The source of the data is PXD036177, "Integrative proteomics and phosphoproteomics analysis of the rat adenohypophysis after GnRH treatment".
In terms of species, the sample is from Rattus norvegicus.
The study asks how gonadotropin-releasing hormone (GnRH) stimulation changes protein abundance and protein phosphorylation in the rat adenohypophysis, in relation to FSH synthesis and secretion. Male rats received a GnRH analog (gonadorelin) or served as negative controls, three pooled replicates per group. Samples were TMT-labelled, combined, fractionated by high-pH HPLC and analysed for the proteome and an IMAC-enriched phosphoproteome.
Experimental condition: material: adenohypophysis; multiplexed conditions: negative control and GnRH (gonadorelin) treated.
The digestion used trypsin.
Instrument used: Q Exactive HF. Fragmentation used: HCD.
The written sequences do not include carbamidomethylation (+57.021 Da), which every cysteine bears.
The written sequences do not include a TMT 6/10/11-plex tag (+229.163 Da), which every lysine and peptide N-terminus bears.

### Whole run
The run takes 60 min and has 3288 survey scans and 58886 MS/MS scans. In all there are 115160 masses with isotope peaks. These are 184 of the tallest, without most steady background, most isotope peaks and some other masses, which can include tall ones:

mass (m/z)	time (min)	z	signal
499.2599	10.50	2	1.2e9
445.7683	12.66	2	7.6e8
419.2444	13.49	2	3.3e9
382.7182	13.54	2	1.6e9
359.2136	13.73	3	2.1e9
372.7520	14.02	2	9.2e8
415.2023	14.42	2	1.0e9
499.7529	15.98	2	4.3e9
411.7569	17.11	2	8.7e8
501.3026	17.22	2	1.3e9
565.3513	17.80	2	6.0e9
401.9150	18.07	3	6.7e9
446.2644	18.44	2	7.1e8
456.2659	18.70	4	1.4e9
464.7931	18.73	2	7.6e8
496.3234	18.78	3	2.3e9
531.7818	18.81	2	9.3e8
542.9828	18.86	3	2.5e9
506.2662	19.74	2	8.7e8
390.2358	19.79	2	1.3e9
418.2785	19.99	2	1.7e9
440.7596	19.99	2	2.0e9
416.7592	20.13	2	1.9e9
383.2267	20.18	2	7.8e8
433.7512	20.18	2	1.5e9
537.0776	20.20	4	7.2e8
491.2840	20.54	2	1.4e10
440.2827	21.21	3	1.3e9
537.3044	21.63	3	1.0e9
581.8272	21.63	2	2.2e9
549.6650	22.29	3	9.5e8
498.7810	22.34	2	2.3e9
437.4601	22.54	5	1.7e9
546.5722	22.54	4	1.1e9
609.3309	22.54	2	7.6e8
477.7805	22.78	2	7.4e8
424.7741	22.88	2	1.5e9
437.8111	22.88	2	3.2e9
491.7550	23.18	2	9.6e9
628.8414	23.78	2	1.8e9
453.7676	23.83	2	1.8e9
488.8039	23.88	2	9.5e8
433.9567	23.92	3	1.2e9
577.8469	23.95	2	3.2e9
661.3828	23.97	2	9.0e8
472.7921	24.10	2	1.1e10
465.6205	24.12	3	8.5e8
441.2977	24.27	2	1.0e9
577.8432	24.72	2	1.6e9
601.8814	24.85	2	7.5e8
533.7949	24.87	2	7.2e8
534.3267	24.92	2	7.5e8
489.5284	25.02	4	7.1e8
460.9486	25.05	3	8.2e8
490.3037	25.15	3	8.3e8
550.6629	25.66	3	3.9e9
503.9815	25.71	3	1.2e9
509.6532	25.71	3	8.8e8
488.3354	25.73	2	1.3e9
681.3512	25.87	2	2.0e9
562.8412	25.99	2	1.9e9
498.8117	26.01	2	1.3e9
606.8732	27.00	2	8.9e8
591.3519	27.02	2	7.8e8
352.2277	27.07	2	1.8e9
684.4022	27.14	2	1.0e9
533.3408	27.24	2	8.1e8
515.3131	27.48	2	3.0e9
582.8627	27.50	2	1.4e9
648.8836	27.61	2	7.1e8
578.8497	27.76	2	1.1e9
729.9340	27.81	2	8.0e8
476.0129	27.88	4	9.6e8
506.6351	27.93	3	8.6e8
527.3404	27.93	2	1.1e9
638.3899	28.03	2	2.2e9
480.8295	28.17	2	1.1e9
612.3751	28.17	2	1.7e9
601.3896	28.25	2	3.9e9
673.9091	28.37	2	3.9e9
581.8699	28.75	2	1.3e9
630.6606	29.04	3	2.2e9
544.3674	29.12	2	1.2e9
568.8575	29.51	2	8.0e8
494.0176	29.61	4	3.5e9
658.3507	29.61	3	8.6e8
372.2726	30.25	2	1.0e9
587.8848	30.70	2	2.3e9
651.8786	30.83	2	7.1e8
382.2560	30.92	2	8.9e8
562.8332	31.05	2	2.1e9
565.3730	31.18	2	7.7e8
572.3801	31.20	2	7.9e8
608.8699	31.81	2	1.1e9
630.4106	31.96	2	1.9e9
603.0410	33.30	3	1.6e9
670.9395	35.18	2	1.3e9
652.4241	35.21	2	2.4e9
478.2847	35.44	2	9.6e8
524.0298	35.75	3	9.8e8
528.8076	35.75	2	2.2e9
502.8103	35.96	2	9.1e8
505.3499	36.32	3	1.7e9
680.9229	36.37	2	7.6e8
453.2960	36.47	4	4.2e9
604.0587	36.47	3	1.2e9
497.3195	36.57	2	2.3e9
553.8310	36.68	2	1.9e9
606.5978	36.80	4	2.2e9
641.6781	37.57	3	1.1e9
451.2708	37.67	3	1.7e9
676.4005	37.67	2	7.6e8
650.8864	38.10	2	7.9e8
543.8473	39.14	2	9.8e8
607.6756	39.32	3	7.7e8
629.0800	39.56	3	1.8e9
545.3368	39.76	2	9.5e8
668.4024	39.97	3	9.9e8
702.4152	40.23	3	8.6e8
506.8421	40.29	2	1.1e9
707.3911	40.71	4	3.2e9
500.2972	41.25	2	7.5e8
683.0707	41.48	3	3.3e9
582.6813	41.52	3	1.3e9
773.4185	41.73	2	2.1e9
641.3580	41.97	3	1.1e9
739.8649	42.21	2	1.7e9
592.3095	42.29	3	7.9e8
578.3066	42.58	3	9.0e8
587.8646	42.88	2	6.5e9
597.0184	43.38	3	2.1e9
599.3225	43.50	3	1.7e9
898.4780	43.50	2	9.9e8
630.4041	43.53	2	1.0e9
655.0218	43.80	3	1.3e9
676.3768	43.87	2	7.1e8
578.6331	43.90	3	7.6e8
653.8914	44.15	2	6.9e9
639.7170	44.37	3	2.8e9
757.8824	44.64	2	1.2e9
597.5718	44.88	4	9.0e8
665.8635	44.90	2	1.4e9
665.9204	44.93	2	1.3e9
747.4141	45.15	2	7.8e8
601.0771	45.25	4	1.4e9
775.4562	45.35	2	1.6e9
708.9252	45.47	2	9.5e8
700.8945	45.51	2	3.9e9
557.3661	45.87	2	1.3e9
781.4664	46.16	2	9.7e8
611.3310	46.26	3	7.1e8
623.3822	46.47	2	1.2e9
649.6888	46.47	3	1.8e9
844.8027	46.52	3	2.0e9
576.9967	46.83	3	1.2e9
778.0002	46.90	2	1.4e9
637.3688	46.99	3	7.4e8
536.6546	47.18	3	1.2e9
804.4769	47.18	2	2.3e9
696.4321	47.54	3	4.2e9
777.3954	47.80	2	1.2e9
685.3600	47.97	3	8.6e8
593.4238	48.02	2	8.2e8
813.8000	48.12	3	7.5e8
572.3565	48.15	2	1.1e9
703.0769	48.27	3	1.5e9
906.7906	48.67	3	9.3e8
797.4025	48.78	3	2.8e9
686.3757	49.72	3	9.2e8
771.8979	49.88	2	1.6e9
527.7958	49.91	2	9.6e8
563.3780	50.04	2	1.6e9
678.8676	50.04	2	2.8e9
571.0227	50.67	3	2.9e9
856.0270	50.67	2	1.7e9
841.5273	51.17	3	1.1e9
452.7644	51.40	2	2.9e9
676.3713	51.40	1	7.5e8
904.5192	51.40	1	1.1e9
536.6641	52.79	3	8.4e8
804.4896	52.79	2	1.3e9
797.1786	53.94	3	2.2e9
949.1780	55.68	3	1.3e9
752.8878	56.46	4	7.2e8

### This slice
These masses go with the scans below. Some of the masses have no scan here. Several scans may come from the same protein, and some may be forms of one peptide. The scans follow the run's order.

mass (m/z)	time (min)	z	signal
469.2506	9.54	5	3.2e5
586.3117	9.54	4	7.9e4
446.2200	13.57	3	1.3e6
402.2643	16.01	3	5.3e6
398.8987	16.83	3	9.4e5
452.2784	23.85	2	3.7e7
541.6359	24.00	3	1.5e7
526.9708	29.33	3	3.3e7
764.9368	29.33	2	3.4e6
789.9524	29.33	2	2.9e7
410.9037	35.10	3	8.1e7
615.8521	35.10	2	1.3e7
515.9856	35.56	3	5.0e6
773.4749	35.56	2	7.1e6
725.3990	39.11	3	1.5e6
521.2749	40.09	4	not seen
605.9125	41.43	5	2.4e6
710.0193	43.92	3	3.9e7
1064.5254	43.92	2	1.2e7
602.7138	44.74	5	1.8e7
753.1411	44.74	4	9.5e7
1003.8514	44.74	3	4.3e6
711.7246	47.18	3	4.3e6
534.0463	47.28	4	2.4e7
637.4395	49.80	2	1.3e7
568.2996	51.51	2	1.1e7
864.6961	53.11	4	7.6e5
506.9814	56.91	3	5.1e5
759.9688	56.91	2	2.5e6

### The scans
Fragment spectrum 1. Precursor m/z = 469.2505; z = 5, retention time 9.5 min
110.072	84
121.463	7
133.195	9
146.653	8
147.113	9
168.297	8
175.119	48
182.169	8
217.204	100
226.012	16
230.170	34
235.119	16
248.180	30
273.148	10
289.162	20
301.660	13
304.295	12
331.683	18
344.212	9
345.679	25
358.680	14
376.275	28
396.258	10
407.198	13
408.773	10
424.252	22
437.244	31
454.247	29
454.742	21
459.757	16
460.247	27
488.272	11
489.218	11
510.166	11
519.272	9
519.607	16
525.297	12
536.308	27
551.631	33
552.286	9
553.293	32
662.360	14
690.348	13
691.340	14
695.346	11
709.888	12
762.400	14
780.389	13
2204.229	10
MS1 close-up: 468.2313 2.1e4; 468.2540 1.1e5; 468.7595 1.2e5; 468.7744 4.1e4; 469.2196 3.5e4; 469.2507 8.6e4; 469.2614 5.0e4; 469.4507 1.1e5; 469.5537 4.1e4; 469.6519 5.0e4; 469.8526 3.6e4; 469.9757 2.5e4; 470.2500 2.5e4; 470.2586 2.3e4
Assignment: GHEHPHCDKHLCK
Probability correct: 99%
From: Histidine-rich glycoprotein (Hrg, Q99PS8)
Peak labels: 110.072 imm(H) | 230.170 intact tag | 345.679 b4^2 | 376.275 y1 | 396.258 a2 | 424.252 b2 | 519.272 y8^3 | 519.607 b9^3 | 525.297 a3 | 536.308 y2 | 551.631 y9^3 | 553.293 b3 | 662.360 a4 | 690.348 b4 | 709.888 y7^2

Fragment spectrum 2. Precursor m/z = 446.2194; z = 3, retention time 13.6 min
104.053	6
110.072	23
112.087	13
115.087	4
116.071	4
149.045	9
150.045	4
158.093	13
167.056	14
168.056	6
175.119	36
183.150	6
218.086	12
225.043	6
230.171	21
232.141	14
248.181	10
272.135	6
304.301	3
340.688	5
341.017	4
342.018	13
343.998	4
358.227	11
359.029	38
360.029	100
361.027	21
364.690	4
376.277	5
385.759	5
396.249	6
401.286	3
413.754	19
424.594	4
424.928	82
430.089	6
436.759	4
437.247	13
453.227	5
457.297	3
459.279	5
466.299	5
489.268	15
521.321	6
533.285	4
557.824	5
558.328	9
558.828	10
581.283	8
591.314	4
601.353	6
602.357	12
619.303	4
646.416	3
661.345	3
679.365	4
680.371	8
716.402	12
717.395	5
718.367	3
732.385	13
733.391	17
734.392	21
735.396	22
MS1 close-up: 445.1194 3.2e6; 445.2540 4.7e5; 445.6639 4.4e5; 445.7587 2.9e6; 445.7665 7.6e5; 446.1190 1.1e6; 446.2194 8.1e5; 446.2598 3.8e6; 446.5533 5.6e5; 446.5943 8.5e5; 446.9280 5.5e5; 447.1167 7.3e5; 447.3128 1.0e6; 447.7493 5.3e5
Assignment: TQCHQMFR
Probability correct: 35%
From: Zinc finger protein 280B (Zfp280b, D3ZNU4), if the peptide is right
Peak labels: 104.053 imm(M) | 110.072 imm(H) | 112.087 imm(R-NH3) | 158.093 y1-NH3 | 175.119 y1 | 230.171 intact tag | 453.227 y3 | 459.279 b2 | 581.283 y4 | 591.314 a3 | 619.303 b3

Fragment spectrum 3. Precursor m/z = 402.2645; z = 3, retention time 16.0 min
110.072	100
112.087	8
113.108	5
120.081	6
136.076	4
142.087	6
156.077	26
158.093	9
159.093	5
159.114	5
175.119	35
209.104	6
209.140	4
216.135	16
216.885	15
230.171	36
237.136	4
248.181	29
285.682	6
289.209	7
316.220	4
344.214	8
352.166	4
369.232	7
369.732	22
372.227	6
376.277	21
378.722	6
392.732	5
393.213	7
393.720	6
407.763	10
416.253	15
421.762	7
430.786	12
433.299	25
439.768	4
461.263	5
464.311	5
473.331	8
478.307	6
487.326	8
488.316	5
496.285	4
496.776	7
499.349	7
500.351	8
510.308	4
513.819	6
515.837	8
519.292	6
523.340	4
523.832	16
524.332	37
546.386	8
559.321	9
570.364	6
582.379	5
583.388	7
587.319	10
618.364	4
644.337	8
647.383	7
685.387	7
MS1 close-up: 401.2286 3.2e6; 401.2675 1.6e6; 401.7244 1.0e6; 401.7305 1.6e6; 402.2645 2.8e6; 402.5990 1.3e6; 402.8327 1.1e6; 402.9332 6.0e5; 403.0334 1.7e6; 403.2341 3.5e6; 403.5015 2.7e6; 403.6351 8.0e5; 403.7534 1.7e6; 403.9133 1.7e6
Assignment: KVSSIGR
Probability correct: 90%
From: Type 1 phosphatidylinositol 4,5-bisphosphate 4-phosphatase (Pip4p1, Q5PPM8)
Peak labels: 112.087 imm(R-NH3) | 158.093 y1-NH3 | 175.119 y1 | 230.171 intact tag | 430.786 b4^2 | 487.326 b5^2 | 515.837 b6^2 | 519.292 y5 | 618.364 y6

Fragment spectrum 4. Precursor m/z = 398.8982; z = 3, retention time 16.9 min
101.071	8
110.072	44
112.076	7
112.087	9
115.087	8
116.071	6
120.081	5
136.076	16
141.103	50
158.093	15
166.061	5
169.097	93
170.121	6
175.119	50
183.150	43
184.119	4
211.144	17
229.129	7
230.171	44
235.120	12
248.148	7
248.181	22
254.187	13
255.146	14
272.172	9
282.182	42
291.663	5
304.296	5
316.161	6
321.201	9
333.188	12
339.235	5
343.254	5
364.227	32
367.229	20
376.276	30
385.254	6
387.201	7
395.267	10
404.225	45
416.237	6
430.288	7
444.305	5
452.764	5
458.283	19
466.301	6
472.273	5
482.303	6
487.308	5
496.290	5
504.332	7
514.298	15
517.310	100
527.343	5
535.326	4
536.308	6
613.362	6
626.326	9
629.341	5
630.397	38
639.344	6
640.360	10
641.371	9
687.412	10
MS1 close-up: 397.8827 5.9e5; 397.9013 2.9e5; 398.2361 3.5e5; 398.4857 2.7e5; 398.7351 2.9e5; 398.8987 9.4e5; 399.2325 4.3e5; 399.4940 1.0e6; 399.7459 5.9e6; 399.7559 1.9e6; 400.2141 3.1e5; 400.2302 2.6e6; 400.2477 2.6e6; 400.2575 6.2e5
Assignment: HQSVQ(+0.98)LPR
Probability correct: 99%
From: Polypyrimidine tract-binding protein 1 (Ptbp1, Q00438)
Peak labels: 101.071 imm(Q) | 110.072 imm(H) | 112.087 imm(R-NH3) | 158.093 y1-NH3 | 175.119 y1 | 184.119 b1^2 | 230.171 intact tag | 248.148 b2^2 | 255.146 y2-NH3 | 272.172 y2 | 291.663 b3^2 | 339.235 a1 | 367.229 b1 | 385.254 y3 | 496.290 y4-H2O | 514.298 y4 | 613.362 y5

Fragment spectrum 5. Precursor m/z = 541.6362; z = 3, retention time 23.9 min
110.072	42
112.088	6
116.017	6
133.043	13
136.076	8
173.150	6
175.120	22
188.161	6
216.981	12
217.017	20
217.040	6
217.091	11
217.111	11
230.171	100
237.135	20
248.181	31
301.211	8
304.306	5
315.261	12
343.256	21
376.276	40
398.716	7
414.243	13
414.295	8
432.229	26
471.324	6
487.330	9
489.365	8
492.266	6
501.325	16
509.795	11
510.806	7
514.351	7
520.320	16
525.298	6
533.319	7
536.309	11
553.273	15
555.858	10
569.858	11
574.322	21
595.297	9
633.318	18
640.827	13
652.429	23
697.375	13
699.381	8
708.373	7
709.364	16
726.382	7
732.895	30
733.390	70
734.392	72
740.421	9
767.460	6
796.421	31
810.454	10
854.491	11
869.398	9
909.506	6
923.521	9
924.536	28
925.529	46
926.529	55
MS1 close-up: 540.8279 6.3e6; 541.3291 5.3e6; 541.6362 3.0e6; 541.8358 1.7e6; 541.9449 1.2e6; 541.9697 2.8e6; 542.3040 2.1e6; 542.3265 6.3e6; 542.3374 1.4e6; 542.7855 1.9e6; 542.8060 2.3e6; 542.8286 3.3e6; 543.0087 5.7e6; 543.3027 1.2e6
Assignment: IACPRPYCK
Probability correct: 99%
From: Type 1 phosphatidylinositol 4,5-bisphosphate 4-phosphatase (Pip4p1, Q5PPM8)
Peak labels: 112.088 imm(R-NH3) | 133.043 imm(C(cam)) | 136.076 imm(Y) | 230.171 intact tag | 315.261 a1 | 343.256 b1 | 376.276 y1 | 398.716 y4^2 | 414.243 b5^2 | 414.295 b2 | 525.298 y6^2 | 536.309 y2 | 574.322 b3 | 640.827 y8^2 | 699.381 y3 | 796.421 y4 | 810.454 b5-NH3 | 924.536 b6

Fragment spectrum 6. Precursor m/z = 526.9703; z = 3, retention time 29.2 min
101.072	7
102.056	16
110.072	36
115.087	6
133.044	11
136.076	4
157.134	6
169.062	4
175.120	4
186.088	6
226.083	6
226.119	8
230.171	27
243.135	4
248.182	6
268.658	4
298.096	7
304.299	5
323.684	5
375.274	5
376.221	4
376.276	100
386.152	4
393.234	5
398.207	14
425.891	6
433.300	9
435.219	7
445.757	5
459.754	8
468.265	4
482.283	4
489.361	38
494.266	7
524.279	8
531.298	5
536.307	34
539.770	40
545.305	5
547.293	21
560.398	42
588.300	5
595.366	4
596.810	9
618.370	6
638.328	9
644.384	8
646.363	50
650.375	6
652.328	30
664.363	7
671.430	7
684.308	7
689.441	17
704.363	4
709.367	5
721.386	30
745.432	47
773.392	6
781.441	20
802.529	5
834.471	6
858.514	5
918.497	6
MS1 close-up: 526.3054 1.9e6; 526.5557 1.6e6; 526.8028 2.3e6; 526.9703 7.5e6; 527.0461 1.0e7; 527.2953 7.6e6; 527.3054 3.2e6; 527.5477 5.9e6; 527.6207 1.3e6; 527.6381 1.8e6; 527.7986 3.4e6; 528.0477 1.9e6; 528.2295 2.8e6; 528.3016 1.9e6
Assignment: TSEVVIGQCK
Probability correct: 99%
From: Histidine-rich glycoprotein (Hrg, Q99PS8)
Peak labels: 101.072 imm(Q) | 102.056 imm(E) | 133.044 imm(C(cam)) | 230.171 intact tag | 268.658 y2^2 | 376.276 y1 | 536.307 y2 | 547.293 b3 | 618.370 a4 | 646.363 b4 | 664.363 y3 | 704.363 y4-NH3 | 721.386 y4 | 745.432 b5 | 834.471 y5 | 858.514 b6
Likely co-fragmented peptide: AETLHHCPQLEALK, charge 4, m/z 527.05; its peaks: 489.361 y2 | 531.298 b3 | 560.398 y3 | 644.384 b4 | 689.441 y4 | 781.441 b5 | 802.529 y5 | 918.497 b6

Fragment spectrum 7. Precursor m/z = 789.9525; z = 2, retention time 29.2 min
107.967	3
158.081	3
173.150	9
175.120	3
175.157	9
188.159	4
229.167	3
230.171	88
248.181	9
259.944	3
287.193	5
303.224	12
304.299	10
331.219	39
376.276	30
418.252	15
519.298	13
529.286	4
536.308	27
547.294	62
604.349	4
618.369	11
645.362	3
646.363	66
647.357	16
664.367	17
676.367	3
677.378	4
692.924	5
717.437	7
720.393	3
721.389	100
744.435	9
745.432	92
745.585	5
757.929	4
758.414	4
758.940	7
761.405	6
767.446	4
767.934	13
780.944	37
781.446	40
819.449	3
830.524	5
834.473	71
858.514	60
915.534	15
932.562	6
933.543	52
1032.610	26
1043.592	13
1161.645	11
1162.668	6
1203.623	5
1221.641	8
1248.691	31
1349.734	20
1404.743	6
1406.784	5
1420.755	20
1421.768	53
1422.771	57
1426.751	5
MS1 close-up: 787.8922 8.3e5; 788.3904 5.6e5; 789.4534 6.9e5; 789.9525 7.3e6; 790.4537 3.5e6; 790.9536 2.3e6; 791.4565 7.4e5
Same neutral mass as scan 6, at another charge and at about the same time. Recurring here: scan 6's b4, b5, b6, y1, y2, y3, y4 and y5.
Assignment: TSEVVIGQCK
Probability correct: 99%
From: Histidine-rich glycoprotein (Hrg, Q99PS8)
Peak labels: 230.171 intact tag | 303.224 a1 | 331.219 b1 | 376.276 y1 | 418.252 b2 | 519.298 a3 | 529.286 b3-H2O | 536.308 y2 | 547.294 b3 | 618.369 a4 | 646.363 b4 | 664.367 y3 | 717.437 a5 | 721.389 y4 | 745.432 b5 | 780.944 p-H2O^2 | 781.446 p-NH3^2 | 830.524 a6 | 834.473 y5 | 858.514 b6 | 915.534 b7 | 933.543 y6 | 1032.610 y7 | 1043.592 b8 | 1161.645 y8 | 1203.623 b9 | 1248.691 y9

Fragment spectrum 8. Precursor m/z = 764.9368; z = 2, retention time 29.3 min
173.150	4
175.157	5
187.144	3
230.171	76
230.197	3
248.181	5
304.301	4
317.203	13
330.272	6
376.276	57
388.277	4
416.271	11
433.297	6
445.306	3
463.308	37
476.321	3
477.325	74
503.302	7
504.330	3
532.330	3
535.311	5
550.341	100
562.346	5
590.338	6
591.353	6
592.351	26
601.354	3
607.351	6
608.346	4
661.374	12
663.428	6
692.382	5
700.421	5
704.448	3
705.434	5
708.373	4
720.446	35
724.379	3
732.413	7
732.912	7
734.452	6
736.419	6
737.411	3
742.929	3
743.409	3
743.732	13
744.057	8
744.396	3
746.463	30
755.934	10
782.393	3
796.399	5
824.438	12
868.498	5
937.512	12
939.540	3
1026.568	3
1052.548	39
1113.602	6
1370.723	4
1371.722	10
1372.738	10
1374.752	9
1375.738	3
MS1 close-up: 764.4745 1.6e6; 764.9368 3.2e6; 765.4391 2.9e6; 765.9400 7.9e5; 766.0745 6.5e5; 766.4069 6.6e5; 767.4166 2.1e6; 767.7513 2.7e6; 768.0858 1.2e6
Assignment: SVSSAYIN(+0.98)TK
Probability correct: 99%
From: Histidine-rich glycoprotein (Hrg, Q99PS8)
Peak labels: 230.171 intact tag | 317.203 b1 | 376.276 y1 | 388.277 a2 | 416.271 b2 | 477.325 y2 | 503.302 b3 | 590.338 b4 | 592.351 y3 | 661.374 b5 | 705.434 y4 | 755.934 p-H2O^2 | 824.438 b6 | 868.498 y5 | 937.512 b7 | 939.540 y6 | 1026.568 y7 | 1052.548 b8 | 1113.602 y8

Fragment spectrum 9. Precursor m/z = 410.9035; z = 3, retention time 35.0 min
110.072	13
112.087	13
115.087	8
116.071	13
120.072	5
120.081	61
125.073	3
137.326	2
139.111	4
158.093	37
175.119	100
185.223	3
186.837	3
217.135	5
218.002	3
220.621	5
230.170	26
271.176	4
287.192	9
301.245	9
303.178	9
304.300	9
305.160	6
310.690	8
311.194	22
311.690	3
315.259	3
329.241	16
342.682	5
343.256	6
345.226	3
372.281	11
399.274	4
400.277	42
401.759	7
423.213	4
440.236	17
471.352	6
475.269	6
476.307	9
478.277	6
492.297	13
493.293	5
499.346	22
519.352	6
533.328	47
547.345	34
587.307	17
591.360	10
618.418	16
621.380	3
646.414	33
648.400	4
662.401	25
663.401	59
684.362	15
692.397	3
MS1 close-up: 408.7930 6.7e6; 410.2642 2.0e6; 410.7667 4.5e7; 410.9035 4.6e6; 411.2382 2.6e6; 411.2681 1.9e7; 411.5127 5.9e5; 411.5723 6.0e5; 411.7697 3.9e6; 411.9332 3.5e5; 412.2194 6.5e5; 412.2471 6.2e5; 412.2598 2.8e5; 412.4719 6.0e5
Assignment: GLFPFHQR
Probability correct: 99%
From: Histidine-rich glycoprotein (Hrg, Q99PS8)
Peak labels: 110.072 imm(H) | 112.087 imm(R-NH3) | 120.081 imm(F) | 158.093 y1-NH3 | 175.119 y1 | 220.621 y3^2 | 230.170 intact tag | 287.192 b1 | 303.178 y2 | 342.682 y5^2 | 372.281 a2 | 400.277 b2 | 423.213 y3-NH3 | 440.236 y3 | 519.352 a3 | 547.345 b3 | 587.307 y4 | 684.362 y5

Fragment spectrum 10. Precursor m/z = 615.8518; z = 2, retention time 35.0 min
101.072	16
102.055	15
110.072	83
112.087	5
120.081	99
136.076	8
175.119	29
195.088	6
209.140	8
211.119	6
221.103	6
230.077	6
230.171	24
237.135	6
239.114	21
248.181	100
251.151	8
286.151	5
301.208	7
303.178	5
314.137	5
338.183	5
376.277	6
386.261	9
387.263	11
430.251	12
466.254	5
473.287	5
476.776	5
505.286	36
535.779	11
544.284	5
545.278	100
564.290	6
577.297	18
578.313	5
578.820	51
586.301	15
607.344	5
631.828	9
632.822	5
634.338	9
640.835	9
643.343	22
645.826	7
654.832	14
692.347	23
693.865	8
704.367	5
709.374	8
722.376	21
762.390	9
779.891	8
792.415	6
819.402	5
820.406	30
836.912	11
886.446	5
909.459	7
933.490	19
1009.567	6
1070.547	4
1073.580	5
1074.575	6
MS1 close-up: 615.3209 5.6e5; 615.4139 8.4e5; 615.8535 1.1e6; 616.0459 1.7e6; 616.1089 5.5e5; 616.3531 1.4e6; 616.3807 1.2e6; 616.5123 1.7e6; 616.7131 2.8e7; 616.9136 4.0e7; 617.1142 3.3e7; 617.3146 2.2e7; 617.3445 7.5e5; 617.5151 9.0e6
Assignment: GLFPFHQR
Probability correct: 85%
From: Histidine-rich glycoprotein (Hrg, Q99PS8)
Peak labels: 101.072 imm(Q) | 110.072 imm(H) | 112.087 imm(R-NH3) | 120.081 imm(F) | 175.119 y1 | 230.171 intact tag | 286.151 y2-NH3 | 303.178 y2 | 607.344 p-NH3^2

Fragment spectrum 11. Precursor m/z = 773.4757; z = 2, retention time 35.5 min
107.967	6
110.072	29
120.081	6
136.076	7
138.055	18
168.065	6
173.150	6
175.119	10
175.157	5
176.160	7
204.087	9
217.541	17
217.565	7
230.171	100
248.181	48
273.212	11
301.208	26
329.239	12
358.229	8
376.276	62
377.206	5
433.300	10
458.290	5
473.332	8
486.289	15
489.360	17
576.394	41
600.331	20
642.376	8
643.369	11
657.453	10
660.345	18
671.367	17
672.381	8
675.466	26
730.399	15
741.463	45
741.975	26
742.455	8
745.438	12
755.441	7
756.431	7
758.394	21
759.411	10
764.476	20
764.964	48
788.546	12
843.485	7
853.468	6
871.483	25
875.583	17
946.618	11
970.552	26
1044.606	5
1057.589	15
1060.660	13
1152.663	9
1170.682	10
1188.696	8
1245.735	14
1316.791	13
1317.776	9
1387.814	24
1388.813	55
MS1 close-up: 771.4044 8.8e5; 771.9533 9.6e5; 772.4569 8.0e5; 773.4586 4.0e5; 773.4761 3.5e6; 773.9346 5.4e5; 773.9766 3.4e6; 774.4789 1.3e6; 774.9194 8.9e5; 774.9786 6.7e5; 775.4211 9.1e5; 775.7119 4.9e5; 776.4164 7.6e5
Assignment: AGQNASIVSLK
Probability correct: 99%
From: RNA cytidine acetyltransferase (Nat10, A6HNS0)
Peak labels: 230.171 intact tag | 273.212 a1 | 301.208 b1 | 358.229 b2 | 376.276 y1 | 458.290 a3 | 486.289 b3 | 489.360 y2 | 576.394 y3 | 600.331 b4 | 643.369 a5 | 657.453 y4-H2O | 671.367 b5 | 675.466 y4 | 758.394 b6 | 764.476 p-H2O^2 | 764.964 p-NH3^2 | 788.546 y5 | 843.485 a7 | 853.468 b7-H2O | 871.483 b7 | 875.583 y6 | 946.618 y7 | 970.552 b8 | 1057.589 b9 | 1060.660 y8 | 1152.663 b10-H2O | 1170.682 b10 | 1245.735 y10

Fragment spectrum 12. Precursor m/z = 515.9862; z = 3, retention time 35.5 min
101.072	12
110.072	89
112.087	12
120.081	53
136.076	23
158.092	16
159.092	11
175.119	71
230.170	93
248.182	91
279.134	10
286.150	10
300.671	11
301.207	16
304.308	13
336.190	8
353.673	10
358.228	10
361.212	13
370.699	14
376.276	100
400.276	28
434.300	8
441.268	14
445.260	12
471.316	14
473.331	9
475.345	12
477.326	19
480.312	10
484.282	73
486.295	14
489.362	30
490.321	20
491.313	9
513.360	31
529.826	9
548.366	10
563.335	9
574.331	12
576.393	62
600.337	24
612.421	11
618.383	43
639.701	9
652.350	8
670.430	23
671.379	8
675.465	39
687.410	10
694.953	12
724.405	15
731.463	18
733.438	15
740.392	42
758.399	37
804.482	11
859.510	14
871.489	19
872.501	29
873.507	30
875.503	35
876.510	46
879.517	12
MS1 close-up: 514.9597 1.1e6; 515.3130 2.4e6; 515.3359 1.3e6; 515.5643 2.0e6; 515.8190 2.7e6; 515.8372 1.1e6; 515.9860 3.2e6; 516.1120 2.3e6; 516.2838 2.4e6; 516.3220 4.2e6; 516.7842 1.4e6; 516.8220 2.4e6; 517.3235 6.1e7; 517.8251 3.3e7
The same neutral mass as scan 11, in a different charge state and at about the same time. Shared peaks include scan 11's b4, b5, b6, b7, y1, y2, y3 and y4.
Assignment: AGQNASIVSLK
Probability correct: 99%
From: RNA cytidine acetyltransferase (Nat10, A6HNS0)
Peak labels: 101.072 imm(Q) | 230.170 intact tag | 301.207 b1 | 358.228 b2 | 376.276 y1 | 486.295 b3 | 489.362 y2 | 576.393 y3 | 600.337 b4 | 671.379 b5 | 675.465 y4 | 740.392 b6-H2O | 758.399 b6 | 871.489 b7

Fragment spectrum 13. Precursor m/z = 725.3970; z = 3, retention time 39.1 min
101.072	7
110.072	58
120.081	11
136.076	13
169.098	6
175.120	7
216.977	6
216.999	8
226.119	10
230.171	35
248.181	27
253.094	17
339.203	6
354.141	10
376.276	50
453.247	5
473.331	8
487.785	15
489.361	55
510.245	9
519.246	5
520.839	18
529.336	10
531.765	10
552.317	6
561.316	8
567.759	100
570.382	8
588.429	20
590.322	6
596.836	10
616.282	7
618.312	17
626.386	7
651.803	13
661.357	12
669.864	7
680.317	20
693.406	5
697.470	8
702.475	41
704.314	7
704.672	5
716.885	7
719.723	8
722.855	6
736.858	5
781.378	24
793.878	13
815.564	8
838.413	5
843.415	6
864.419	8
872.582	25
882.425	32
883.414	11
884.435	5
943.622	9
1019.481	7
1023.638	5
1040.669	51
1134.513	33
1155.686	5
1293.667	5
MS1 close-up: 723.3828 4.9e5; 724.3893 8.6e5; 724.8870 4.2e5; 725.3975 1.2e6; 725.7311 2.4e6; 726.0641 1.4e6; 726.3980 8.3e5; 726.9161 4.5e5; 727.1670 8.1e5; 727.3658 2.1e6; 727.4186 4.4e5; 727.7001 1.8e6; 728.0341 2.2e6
Assignment: ECVYTHDPAGLNVLK
Probability correct: 99%
From: Stabilin 1 (Stab1, D3ZWH1)
Peak labels: 110.072 imm(H) | 136.076 imm(Y) | 169.098 internal-PA | 226.119 internal-PAG | 230.171 intact tag | 253.094 internal-HD | 339.203 internal-PAGL | 354.141 internal-THD | 376.276 y1 | 453.247 internal-PAGLN | 489.361 y2 | 510.245 b6^2 | 519.246 b2 | 520.839 y8^2 | 552.317 internal-PAGLNV | 567.759 b7^2 | 588.429 y3 | 590.322 a3 | 616.282 b8^2 | 618.312 b3 | 651.803 b9^2 | 680.317 b10^2 | 702.475 y4 | 719.723 p-NH3^3 | 736.858 b11^2 | 781.378 b4 | 793.878 b12^2 | 815.564 y5 | 843.415 b13^2 | 864.419 b5-H2O | 872.582 y6 | 882.425 b5 | 943.622 y7 | 1019.481 b6 | 1023.638 y8-NH3 | 1040.669 y8 | 1134.513 b7 | 1155.686 y9

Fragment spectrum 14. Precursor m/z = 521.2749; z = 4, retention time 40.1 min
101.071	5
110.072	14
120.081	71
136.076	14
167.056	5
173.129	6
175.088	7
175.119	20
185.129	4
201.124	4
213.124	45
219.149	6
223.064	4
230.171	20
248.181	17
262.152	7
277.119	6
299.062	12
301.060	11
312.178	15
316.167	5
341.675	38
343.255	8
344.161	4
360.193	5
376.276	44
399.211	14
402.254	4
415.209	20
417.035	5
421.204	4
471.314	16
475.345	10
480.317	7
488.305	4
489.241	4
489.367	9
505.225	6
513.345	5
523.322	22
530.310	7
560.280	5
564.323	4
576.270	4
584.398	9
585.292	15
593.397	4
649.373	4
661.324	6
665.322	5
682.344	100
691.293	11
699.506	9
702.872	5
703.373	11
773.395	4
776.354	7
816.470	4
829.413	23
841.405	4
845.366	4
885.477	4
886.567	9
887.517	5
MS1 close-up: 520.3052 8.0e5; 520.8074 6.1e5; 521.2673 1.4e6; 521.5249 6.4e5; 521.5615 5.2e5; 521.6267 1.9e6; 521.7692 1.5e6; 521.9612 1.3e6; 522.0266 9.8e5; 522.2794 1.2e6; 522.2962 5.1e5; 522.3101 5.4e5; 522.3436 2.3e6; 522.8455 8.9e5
Assignment: ATQQDFENAMNQVK
Probability correct: 90%
From: Enoyl-CoA delta isomerase 2 (Eci2, Q5XIC0)
Peak labels: 101.071 imm(Q) | 120.081 imm(F) | 230.171 intact tag | 376.276 y1 | 402.254 b2 | 475.345 y2 | 530.310 b3 | 773.395 b5

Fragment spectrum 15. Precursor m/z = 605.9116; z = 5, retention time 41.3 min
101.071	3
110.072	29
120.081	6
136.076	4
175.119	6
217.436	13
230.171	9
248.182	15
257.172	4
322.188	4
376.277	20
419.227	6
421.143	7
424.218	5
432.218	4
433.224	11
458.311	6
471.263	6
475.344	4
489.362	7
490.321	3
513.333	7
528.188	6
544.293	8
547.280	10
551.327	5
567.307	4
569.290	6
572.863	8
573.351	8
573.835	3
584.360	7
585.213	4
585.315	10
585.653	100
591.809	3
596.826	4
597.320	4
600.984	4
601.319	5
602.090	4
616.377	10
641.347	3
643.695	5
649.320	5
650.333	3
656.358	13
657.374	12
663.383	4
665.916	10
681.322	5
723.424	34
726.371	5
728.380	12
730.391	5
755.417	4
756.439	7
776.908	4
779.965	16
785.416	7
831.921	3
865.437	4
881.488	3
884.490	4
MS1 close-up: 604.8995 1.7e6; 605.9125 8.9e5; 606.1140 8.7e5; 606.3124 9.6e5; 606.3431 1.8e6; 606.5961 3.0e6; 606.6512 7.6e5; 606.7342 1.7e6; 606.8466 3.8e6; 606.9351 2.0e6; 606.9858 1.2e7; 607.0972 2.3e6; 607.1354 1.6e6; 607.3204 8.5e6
Assignment: ENALVQMADGSQAQLAM(+15.99)SHLN(+0.98)GHK
Probability correct: 40%
Lower-ranked matches: ENALVQM(+15.99)ADGSQAQLAMSHLN(+0.98)GHK, 10%
Positional isomers that this scan does not fully resolve.
From: Polypyrimidine tract-binding protein 1 (Ptbp1, Q00438), if the peptide is right
Peak labels, taking the likeliest candidate: 101.071 imm(Q) | 110.072 imm(H) | 230.171 intact tag | 257.172 y2^2 | 376.277 y1 | 513.333 y2 | 544.293 b3 | 657.374 b4 | 756.439 b5 | 776.908 y12^2 | 831.921 y13-H2O^2 | 884.490 b6

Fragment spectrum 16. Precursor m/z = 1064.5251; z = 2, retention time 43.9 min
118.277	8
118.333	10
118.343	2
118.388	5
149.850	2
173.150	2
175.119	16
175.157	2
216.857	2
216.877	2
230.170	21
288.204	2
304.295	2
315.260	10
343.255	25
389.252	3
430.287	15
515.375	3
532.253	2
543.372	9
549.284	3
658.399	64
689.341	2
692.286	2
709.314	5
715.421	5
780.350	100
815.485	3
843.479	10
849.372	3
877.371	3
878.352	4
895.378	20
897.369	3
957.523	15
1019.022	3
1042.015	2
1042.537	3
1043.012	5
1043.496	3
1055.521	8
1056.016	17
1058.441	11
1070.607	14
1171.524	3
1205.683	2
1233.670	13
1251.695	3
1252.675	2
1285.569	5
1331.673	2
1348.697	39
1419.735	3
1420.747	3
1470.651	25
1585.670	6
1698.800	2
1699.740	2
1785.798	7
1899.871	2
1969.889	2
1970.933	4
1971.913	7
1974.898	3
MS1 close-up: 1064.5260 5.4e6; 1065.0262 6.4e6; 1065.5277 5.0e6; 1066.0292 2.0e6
Assignment: LSLDGQNIYN(+0.98)ACCTLR
Probability correct: 99%
From: Polypyrimidine tract-binding protein 1 (Ptbp1, Q00438)
Peak labels: 175.119 y1 | 230.170 intact tag | 288.204 y2 | 315.260 a1 | 343.255 b1 | 389.252 y3 | 430.287 b2 | 515.375 a3 | 532.253 y4-NH3 | 543.372 b3 | 549.284 y4 | 658.399 b4 | 692.286 y5-NH3 | 709.314 y5 | 715.421 b5 | 780.350 y6 | 815.485 a6 | 843.479 b6 | 877.371 y7-H2O | 878.352 y7-NH3 | 895.378 y7 | 957.523 b7 | 1055.521 p-H2O^2 | 1056.016 p-NH3^2 | 1058.441 y8 | 1070.607 b8 | 1171.524 y9 | 1205.683 a9 | 1233.670 b9 | 1285.569 y10 | 1331.673 b10-NH3 | 1348.697 b10 | 1419.735 b11 | 1420.747 b11+i | 1470.651 y12 | 1585.670 y13 | 1785.798 y15

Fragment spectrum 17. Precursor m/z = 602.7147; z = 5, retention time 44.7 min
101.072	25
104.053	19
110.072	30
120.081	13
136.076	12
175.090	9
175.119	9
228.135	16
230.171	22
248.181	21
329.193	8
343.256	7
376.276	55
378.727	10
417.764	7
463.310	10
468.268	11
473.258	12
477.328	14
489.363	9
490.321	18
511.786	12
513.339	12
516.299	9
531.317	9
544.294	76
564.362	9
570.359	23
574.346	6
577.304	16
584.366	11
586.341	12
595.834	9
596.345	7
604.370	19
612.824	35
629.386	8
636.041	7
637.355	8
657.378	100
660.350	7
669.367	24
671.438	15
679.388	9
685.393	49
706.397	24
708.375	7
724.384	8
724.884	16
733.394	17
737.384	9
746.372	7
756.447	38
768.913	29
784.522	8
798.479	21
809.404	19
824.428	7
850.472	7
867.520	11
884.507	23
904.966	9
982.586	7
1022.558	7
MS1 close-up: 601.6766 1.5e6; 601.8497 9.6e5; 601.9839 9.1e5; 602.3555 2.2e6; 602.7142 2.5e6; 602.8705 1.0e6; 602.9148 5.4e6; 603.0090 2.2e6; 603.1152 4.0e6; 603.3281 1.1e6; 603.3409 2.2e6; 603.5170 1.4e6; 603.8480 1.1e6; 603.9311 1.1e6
Assignment: ENALVQMADGSQAQLAMSHLN(+0.98)GHK
Probability correct: 99%
From: Polypyrimidine tract-binding protein 1 (Ptbp1, Q00438)
Peak labels: 101.072 imm(Q) | 104.053 imm(M) | 110.072 imm(H) | 228.135 internal-VQ | 230.171 intact tag | 376.276 y1 | 468.268 y6^2 | 473.258 b2 | 511.786 y7^2 | 513.339 y2 | 516.299 a3 | 544.294 b3 | 570.359 y3 | 577.304 y8^2 | 612.824 y9^2 | 629.386 a4 | 657.378 b4 | 669.367 y10^2 | 685.393 y4 | 724.384 y11-H2O^2 | 724.884 y11-NH3^2 | 733.394 y11^2 | 756.447 b5 | 768.913 y12^2 | 798.479 y5 | 824.428 y13-NH3^2 | 884.507 b6 | 904.966 y15^2 | 1022.558 y7

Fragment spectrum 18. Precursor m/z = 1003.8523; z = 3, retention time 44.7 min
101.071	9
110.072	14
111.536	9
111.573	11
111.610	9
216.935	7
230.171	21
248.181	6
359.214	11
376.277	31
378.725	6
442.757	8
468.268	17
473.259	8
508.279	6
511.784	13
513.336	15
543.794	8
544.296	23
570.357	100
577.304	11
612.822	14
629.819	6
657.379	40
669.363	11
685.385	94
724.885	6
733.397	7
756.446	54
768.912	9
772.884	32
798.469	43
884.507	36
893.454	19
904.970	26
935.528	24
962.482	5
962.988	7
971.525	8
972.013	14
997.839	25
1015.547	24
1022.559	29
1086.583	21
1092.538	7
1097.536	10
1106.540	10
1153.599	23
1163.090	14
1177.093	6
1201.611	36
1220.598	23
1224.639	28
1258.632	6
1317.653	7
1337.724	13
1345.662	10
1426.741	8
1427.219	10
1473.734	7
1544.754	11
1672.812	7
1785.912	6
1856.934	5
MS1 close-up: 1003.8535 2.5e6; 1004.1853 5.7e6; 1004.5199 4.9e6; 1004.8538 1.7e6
The same neutral mass as scan 17, at another charge and at about the same time. The peaks in common include that scan's y7, y7^2, y8^2, y9^2, y10^2, y11^2, y12^2 and y15^2.
Assignment: ENALVQMADGSQAQLAMSHLN(+0.98)GHK
Probability correct: 99%
From: Polypyrimidine tract-binding protein 1 (Ptbp1, Q00438)
Peak labels: 101.071 imm(Q) | 110.072 imm(H) | 230.171 intact tag | 359.214 b1 | 376.277 y1 | 468.268 y6^2 | 473.259 b2 | 511.784 y7^2 | 513.336 y2 | 544.296 b3 | 570.357 y3 | 577.304 y8^2 | 612.822 y9^2 | 657.379 b4 | 669.363 y10^2 | 685.385 y4 | 724.885 y11-NH3^2 | 733.397 y11^2 | 756.446 b5 | 768.912 y12^2 | 798.469 y5 | 884.507 b6 | 904.970 y15^2 | 935.528 y6 | 962.482 y16^2 | 962.988 y16^2+i | 997.839 p-H2O^3 | 1015.547 b7 | 1022.559 y7 | 1086.583 b8 | 1097.536 b19-H2O^2 | 1106.540 b19^2 | 1153.599 y8 | 1163.090 b20^2 | 1177.093 y20^2 | 1201.611 b9 | 1220.598 b21^2 | 1224.639 y9 | 1258.632 b10 | 1337.724 y10 | 1345.662 b11 | 1473.734 b12 | 1544.754 b13 | 1672.812 b14 | 1785.912 b15 | 1856.934 b16

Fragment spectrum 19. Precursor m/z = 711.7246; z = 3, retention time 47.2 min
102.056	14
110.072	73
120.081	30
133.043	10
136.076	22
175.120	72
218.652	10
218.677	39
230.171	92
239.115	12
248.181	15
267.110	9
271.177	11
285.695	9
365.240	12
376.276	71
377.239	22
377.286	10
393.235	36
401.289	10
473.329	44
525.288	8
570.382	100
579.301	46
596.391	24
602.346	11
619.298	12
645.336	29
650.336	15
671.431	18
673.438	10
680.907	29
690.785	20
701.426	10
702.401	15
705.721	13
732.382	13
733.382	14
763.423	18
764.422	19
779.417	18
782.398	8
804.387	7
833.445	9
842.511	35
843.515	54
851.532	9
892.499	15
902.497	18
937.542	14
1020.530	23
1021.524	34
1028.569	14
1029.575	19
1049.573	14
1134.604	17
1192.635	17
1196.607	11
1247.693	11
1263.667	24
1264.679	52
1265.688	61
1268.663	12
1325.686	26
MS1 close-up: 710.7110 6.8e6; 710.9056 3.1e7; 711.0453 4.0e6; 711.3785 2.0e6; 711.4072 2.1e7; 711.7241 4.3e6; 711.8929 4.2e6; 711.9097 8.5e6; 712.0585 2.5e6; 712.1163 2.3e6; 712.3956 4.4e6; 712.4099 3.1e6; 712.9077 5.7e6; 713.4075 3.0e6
Assignment: FPQVSNFFEHTPPK
Probability correct: 99%
From: Histidine-rich glycoprotein (Hrg, Q99PS8)
Peak labels: 102.056 imm(E) | 110.072 imm(H) | 120.081 imm(F) | 230.171 intact tag | 285.695 y3^2 | 376.276 y1 | 377.239 b1 | 473.329 y2 | 570.382 y3 | 602.346 b3 | 671.431 y4 | 701.426 b4 | 705.721 p-H2O^3 | 782.398 b11^2 | 902.497 b6 | 937.542 y6 | 1049.573 b7 | 1325.686 b9

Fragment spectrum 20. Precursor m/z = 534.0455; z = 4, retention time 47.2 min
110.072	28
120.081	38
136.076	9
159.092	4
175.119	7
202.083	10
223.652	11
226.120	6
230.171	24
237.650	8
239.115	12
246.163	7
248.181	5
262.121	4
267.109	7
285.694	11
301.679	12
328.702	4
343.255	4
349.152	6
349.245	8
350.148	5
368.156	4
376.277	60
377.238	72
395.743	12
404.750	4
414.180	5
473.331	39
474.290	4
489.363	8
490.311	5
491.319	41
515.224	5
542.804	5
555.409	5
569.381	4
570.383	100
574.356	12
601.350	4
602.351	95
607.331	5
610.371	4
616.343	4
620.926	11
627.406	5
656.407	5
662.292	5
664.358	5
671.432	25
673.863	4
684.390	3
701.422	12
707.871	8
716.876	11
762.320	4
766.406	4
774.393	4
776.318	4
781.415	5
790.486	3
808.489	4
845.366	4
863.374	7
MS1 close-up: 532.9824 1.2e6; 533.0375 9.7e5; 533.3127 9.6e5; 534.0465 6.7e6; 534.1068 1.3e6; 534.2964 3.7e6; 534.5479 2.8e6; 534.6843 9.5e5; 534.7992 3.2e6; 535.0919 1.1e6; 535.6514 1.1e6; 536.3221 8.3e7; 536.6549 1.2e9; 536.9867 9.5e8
Same neutral mass as scan 19, in a different charge state and at about the same time. Shared peaks include that scan's b1, b3, b4, y1, y2, y3, y3^2 and y4.
Assignment: FPQVSNFFEHTPPK
Probability correct: 99%
From: Histidine-rich glycoprotein (Hrg, Q99PS8)
Peak labels: 110.072 imm(H) | 120.081 imm(F) | 202.083 internal-SN | 226.120 internal-PQ | 230.171 intact tag | 239.115 internal-HT | 262.121 internal-NF | 267.109 internal-EH | 285.694 y3^2 | 349.152 internal-SNF | 349.245 a1 | 350.148 internal-EHT-H2O | 368.156 internal-EHT | 376.277 y1 | 377.238 b1 | 395.743 y5-H2O^2 | 404.750 y5^2 | 414.180 internal-FEH | 473.331 y2 | 474.290 b2 | 515.224 internal-FEHT | 542.804 y7^2 | 570.383 y3 | 574.356 a3 | 602.351 b3 | 607.331 y8-H2O^2 | 616.343 y8^2 | 664.358 y9-H2O^2 | 671.432 y4 | 684.390 b4-NH3 | 701.422 b4 | 707.871 y10-H2O^2 | 716.876 y10^2 | 766.406 y11^2 | 790.486 y5-H2O | 808.489 y5

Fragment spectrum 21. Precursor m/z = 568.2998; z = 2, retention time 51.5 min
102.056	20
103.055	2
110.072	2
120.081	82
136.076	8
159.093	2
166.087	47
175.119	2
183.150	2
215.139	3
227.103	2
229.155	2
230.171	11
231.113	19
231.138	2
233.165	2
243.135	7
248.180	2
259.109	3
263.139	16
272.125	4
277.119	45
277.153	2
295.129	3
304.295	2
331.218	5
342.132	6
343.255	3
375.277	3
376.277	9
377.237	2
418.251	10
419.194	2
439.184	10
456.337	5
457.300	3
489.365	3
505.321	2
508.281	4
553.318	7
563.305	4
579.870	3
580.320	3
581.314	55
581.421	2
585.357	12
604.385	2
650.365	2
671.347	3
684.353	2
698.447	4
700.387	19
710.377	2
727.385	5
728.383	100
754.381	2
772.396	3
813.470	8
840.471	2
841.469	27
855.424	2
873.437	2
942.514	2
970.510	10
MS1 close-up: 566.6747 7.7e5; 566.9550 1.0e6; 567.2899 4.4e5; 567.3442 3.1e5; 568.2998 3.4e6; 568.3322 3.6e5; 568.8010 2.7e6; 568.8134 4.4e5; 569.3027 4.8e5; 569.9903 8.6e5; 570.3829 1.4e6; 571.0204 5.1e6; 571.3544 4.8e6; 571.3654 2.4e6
Assignment: TSYFIEF
Probability correct: 98%
From: Histidine-rich glycoprotein (Hrg, Q99PS8)
Peak labels: 102.056 imm(E) | 120.081 imm(F) | 136.076 imm(Y) | 166.087 y1 | 215.139 internal-IE-CO | 230.171 intact tag | 243.135 internal-IE | 277.119 y2-H2O | 295.129 y2 | 331.218 b1 | 418.251 b2 | 553.318 a3 | 563.305 b3-H2O | 581.314 b3 | 700.387 a4 | 710.377 b4-H2O | 728.383 b4 | 813.470 a5 | 841.469 b5 | 942.514 a6 | 970.510 b6

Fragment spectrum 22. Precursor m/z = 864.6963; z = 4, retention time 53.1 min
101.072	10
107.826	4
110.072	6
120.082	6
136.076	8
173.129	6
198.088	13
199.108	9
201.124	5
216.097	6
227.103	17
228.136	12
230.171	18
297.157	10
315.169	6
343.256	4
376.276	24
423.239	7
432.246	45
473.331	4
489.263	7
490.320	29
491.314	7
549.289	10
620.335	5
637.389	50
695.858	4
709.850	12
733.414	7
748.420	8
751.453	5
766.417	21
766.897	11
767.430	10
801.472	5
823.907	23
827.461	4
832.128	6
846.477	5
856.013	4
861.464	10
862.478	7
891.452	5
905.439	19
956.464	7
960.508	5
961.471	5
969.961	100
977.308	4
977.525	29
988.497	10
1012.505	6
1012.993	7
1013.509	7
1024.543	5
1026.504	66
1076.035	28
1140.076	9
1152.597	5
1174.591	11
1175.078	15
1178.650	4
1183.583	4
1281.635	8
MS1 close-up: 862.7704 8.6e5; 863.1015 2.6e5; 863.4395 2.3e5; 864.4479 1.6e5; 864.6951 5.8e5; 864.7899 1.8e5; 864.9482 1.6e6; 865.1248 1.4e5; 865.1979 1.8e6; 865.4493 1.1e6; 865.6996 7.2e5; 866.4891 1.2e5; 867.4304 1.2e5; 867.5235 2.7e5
Assignment: GFDALQYQEHLDYEIVQSLNPEFNK
Probability correct: 99%
From: RNA cytidine acetyltransferase (Nat10, A6HNS0)
Peak labels: 101.072 imm(Q) | 110.072 imm(H) | 120.082 imm(F) | 136.076 imm(Y) | 173.129 internal-SL-CO | 198.088 internal-QS-H2O | 199.108 internal-PE-CO | 201.124 internal-SL | 216.097 internal-QS | 227.103 internal-PE | 228.136 internal-VQ | 230.171 intact tag | 297.157 internal-VQS-H2O | 315.169 internal-VQS | 376.276 y1 | 423.239 y5-H2O^2 | 432.246 y5^2 | 489.263 y6^2 | 490.320 y2 | 549.289 b3 | 637.389 y3 | 709.850 b10^2 | 733.414 b5 | 748.420 y4-H2O | 823.907 b12^2 | 861.464 b6 | 905.439 b13^2 | 960.508 y6-NH3 | 969.961 b14^2 | 977.525 y6 | 1024.543 b7 | 1026.504 b15^2 | 1076.035 b16^2 | 1140.076 b17^2 | 1152.597 b8 | 1174.591 b18-H2O^2 | 1175.078 b18-NH3^2 | 1183.583 b18^2 | 1281.635 b9

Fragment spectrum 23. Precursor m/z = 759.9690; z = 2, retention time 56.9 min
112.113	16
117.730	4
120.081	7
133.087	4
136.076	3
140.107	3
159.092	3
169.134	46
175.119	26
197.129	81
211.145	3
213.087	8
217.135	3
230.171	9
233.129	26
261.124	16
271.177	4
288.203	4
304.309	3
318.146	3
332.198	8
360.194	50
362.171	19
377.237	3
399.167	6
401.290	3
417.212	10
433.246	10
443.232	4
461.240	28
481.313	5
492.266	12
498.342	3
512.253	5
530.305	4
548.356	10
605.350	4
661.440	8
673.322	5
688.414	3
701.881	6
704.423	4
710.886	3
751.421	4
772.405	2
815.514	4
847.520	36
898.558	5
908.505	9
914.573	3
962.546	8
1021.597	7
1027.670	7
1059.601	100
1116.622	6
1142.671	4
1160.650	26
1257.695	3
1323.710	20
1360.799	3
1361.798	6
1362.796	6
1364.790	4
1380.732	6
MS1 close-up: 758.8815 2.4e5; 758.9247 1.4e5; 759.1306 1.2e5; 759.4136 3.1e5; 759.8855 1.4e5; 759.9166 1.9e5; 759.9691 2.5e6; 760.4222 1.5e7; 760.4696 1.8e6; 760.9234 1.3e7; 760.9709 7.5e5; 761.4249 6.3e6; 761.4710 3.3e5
Assignment: FDLVGFIPLLR
Probability correct: 90%
From: Protein VAC14 homolog (Vac14, Q80W92)
Peak labels: 120.081 imm(F) | 175.119 y1 | 230.171 intact tag | 271.177 y2-NH3 | 288.203 y2 | 377.237 b1 | 401.290 y3 | 481.313 y4-NH3 | 492.266 b2 | 498.342 y4 | 605.350 b3 | 704.423 b4 | 815.514 y7 | 908.505 b6 | 914.573 y8 | 1021.597 b7 | 1027.670 y9 | 1142.671 y10

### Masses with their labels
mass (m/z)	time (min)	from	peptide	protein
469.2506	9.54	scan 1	GHEHPHCDKHLCK	Hrg
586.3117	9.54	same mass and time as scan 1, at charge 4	GHEHPHCDKHLCK	Hrg
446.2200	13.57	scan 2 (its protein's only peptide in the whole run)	TQCHQMFR (only a guess)	Zfp280b, if the peptide is right (rests on one peptide)
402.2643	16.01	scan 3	KVSSIGR	Pip4p1
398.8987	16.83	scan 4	HQSVQ(+0.98)LPR	Ptbp1
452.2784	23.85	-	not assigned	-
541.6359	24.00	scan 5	IACPRPYCK	Pip4p1
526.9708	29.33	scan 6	TSEVVIGQCK	Hrg
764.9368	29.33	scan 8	SVSSAYIN(+0.98)TK	Hrg
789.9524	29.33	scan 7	TSEVVIGQCK	Hrg
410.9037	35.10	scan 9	GLFPFHQR	Hrg
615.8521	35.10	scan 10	GLFPFHQR	Hrg
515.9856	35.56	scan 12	AGQNASIVSLK	Nat10
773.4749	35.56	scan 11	AGQNASIVSLK	Nat10
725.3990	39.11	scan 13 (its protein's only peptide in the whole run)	ECVYTHDPAGLNVLK	Stab1 (rests on one peptide)
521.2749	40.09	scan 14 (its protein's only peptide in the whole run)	ATQQDFENAMNQVK	Eci2 (rests on one peptide)
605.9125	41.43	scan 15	ENALVQMADGSQAQLAM(+15.99)SHLN(+0.98)GHK (only a guess)	Ptbp1, if the peptide is right
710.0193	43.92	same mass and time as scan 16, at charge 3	LSLDGQNIYN(+0.98)ACCTLR	Ptbp1
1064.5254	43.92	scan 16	LSLDGQNIYN(+0.98)ACCTLR	Ptbp1
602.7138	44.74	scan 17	ENALVQMADGSQAQLAMSHLN(+0.98)GHK	Ptbp1
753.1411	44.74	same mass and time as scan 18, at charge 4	ENALVQMADGSQAQLAMSHLN(+0.98)GHK	Ptbp1
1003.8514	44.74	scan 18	ENALVQMADGSQAQLAMSHLN(+0.98)GHK	Ptbp1
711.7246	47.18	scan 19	FPQVSNFFEHTPPK	Hrg
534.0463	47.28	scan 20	FPQVSNFFEHTPPK	Hrg
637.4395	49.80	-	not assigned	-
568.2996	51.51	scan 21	TSYFIEF	Hrg
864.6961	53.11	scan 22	GFDALQYQEHLDYEIVQSLNPEFNK	Nat10
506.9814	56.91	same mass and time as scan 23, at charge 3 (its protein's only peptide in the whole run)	FDLVGFIPLLR	Vac14 (rests on one peptide)
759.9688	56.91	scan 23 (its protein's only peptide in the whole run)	FDLVGFIPLLR	Vac14 (rests on one peptide)

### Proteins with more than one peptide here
- Scans 1, 6, 7, 8, 9, 10, 19, 20 and 21: 6 peptides of Histidine-rich glycoprotein (Hrg, Q99PS8). These scans cover residues 95-104, 128-137, 190-196, 258-270, 446-453 and 512-525 of its 525 residues.
- Scans 3 and 5: 2 peptides of Type 1 phosphatidylinositol 4,5-bisphosphate 4-phosphatase (Pip4p1, Q5PPM8). These scans cover residues 147-155 and 206-212 of its 284 residues.
- Scans 4, 16, 17 and 18: 3 peptides of Polypyrimidine tract-binding protein 1 (Ptbp1, Q00438). These scans cover residues 238-253, 400-423 and 436-443 of its 556 residues. Scan 15 may belong here too.
- Scans 11, 12 and 22: 2 peptides of RNA cytidine acetyltransferase (Nat10, A6HNS0). These scans cover residues 329-353 and 979-989 of its 1024 residues.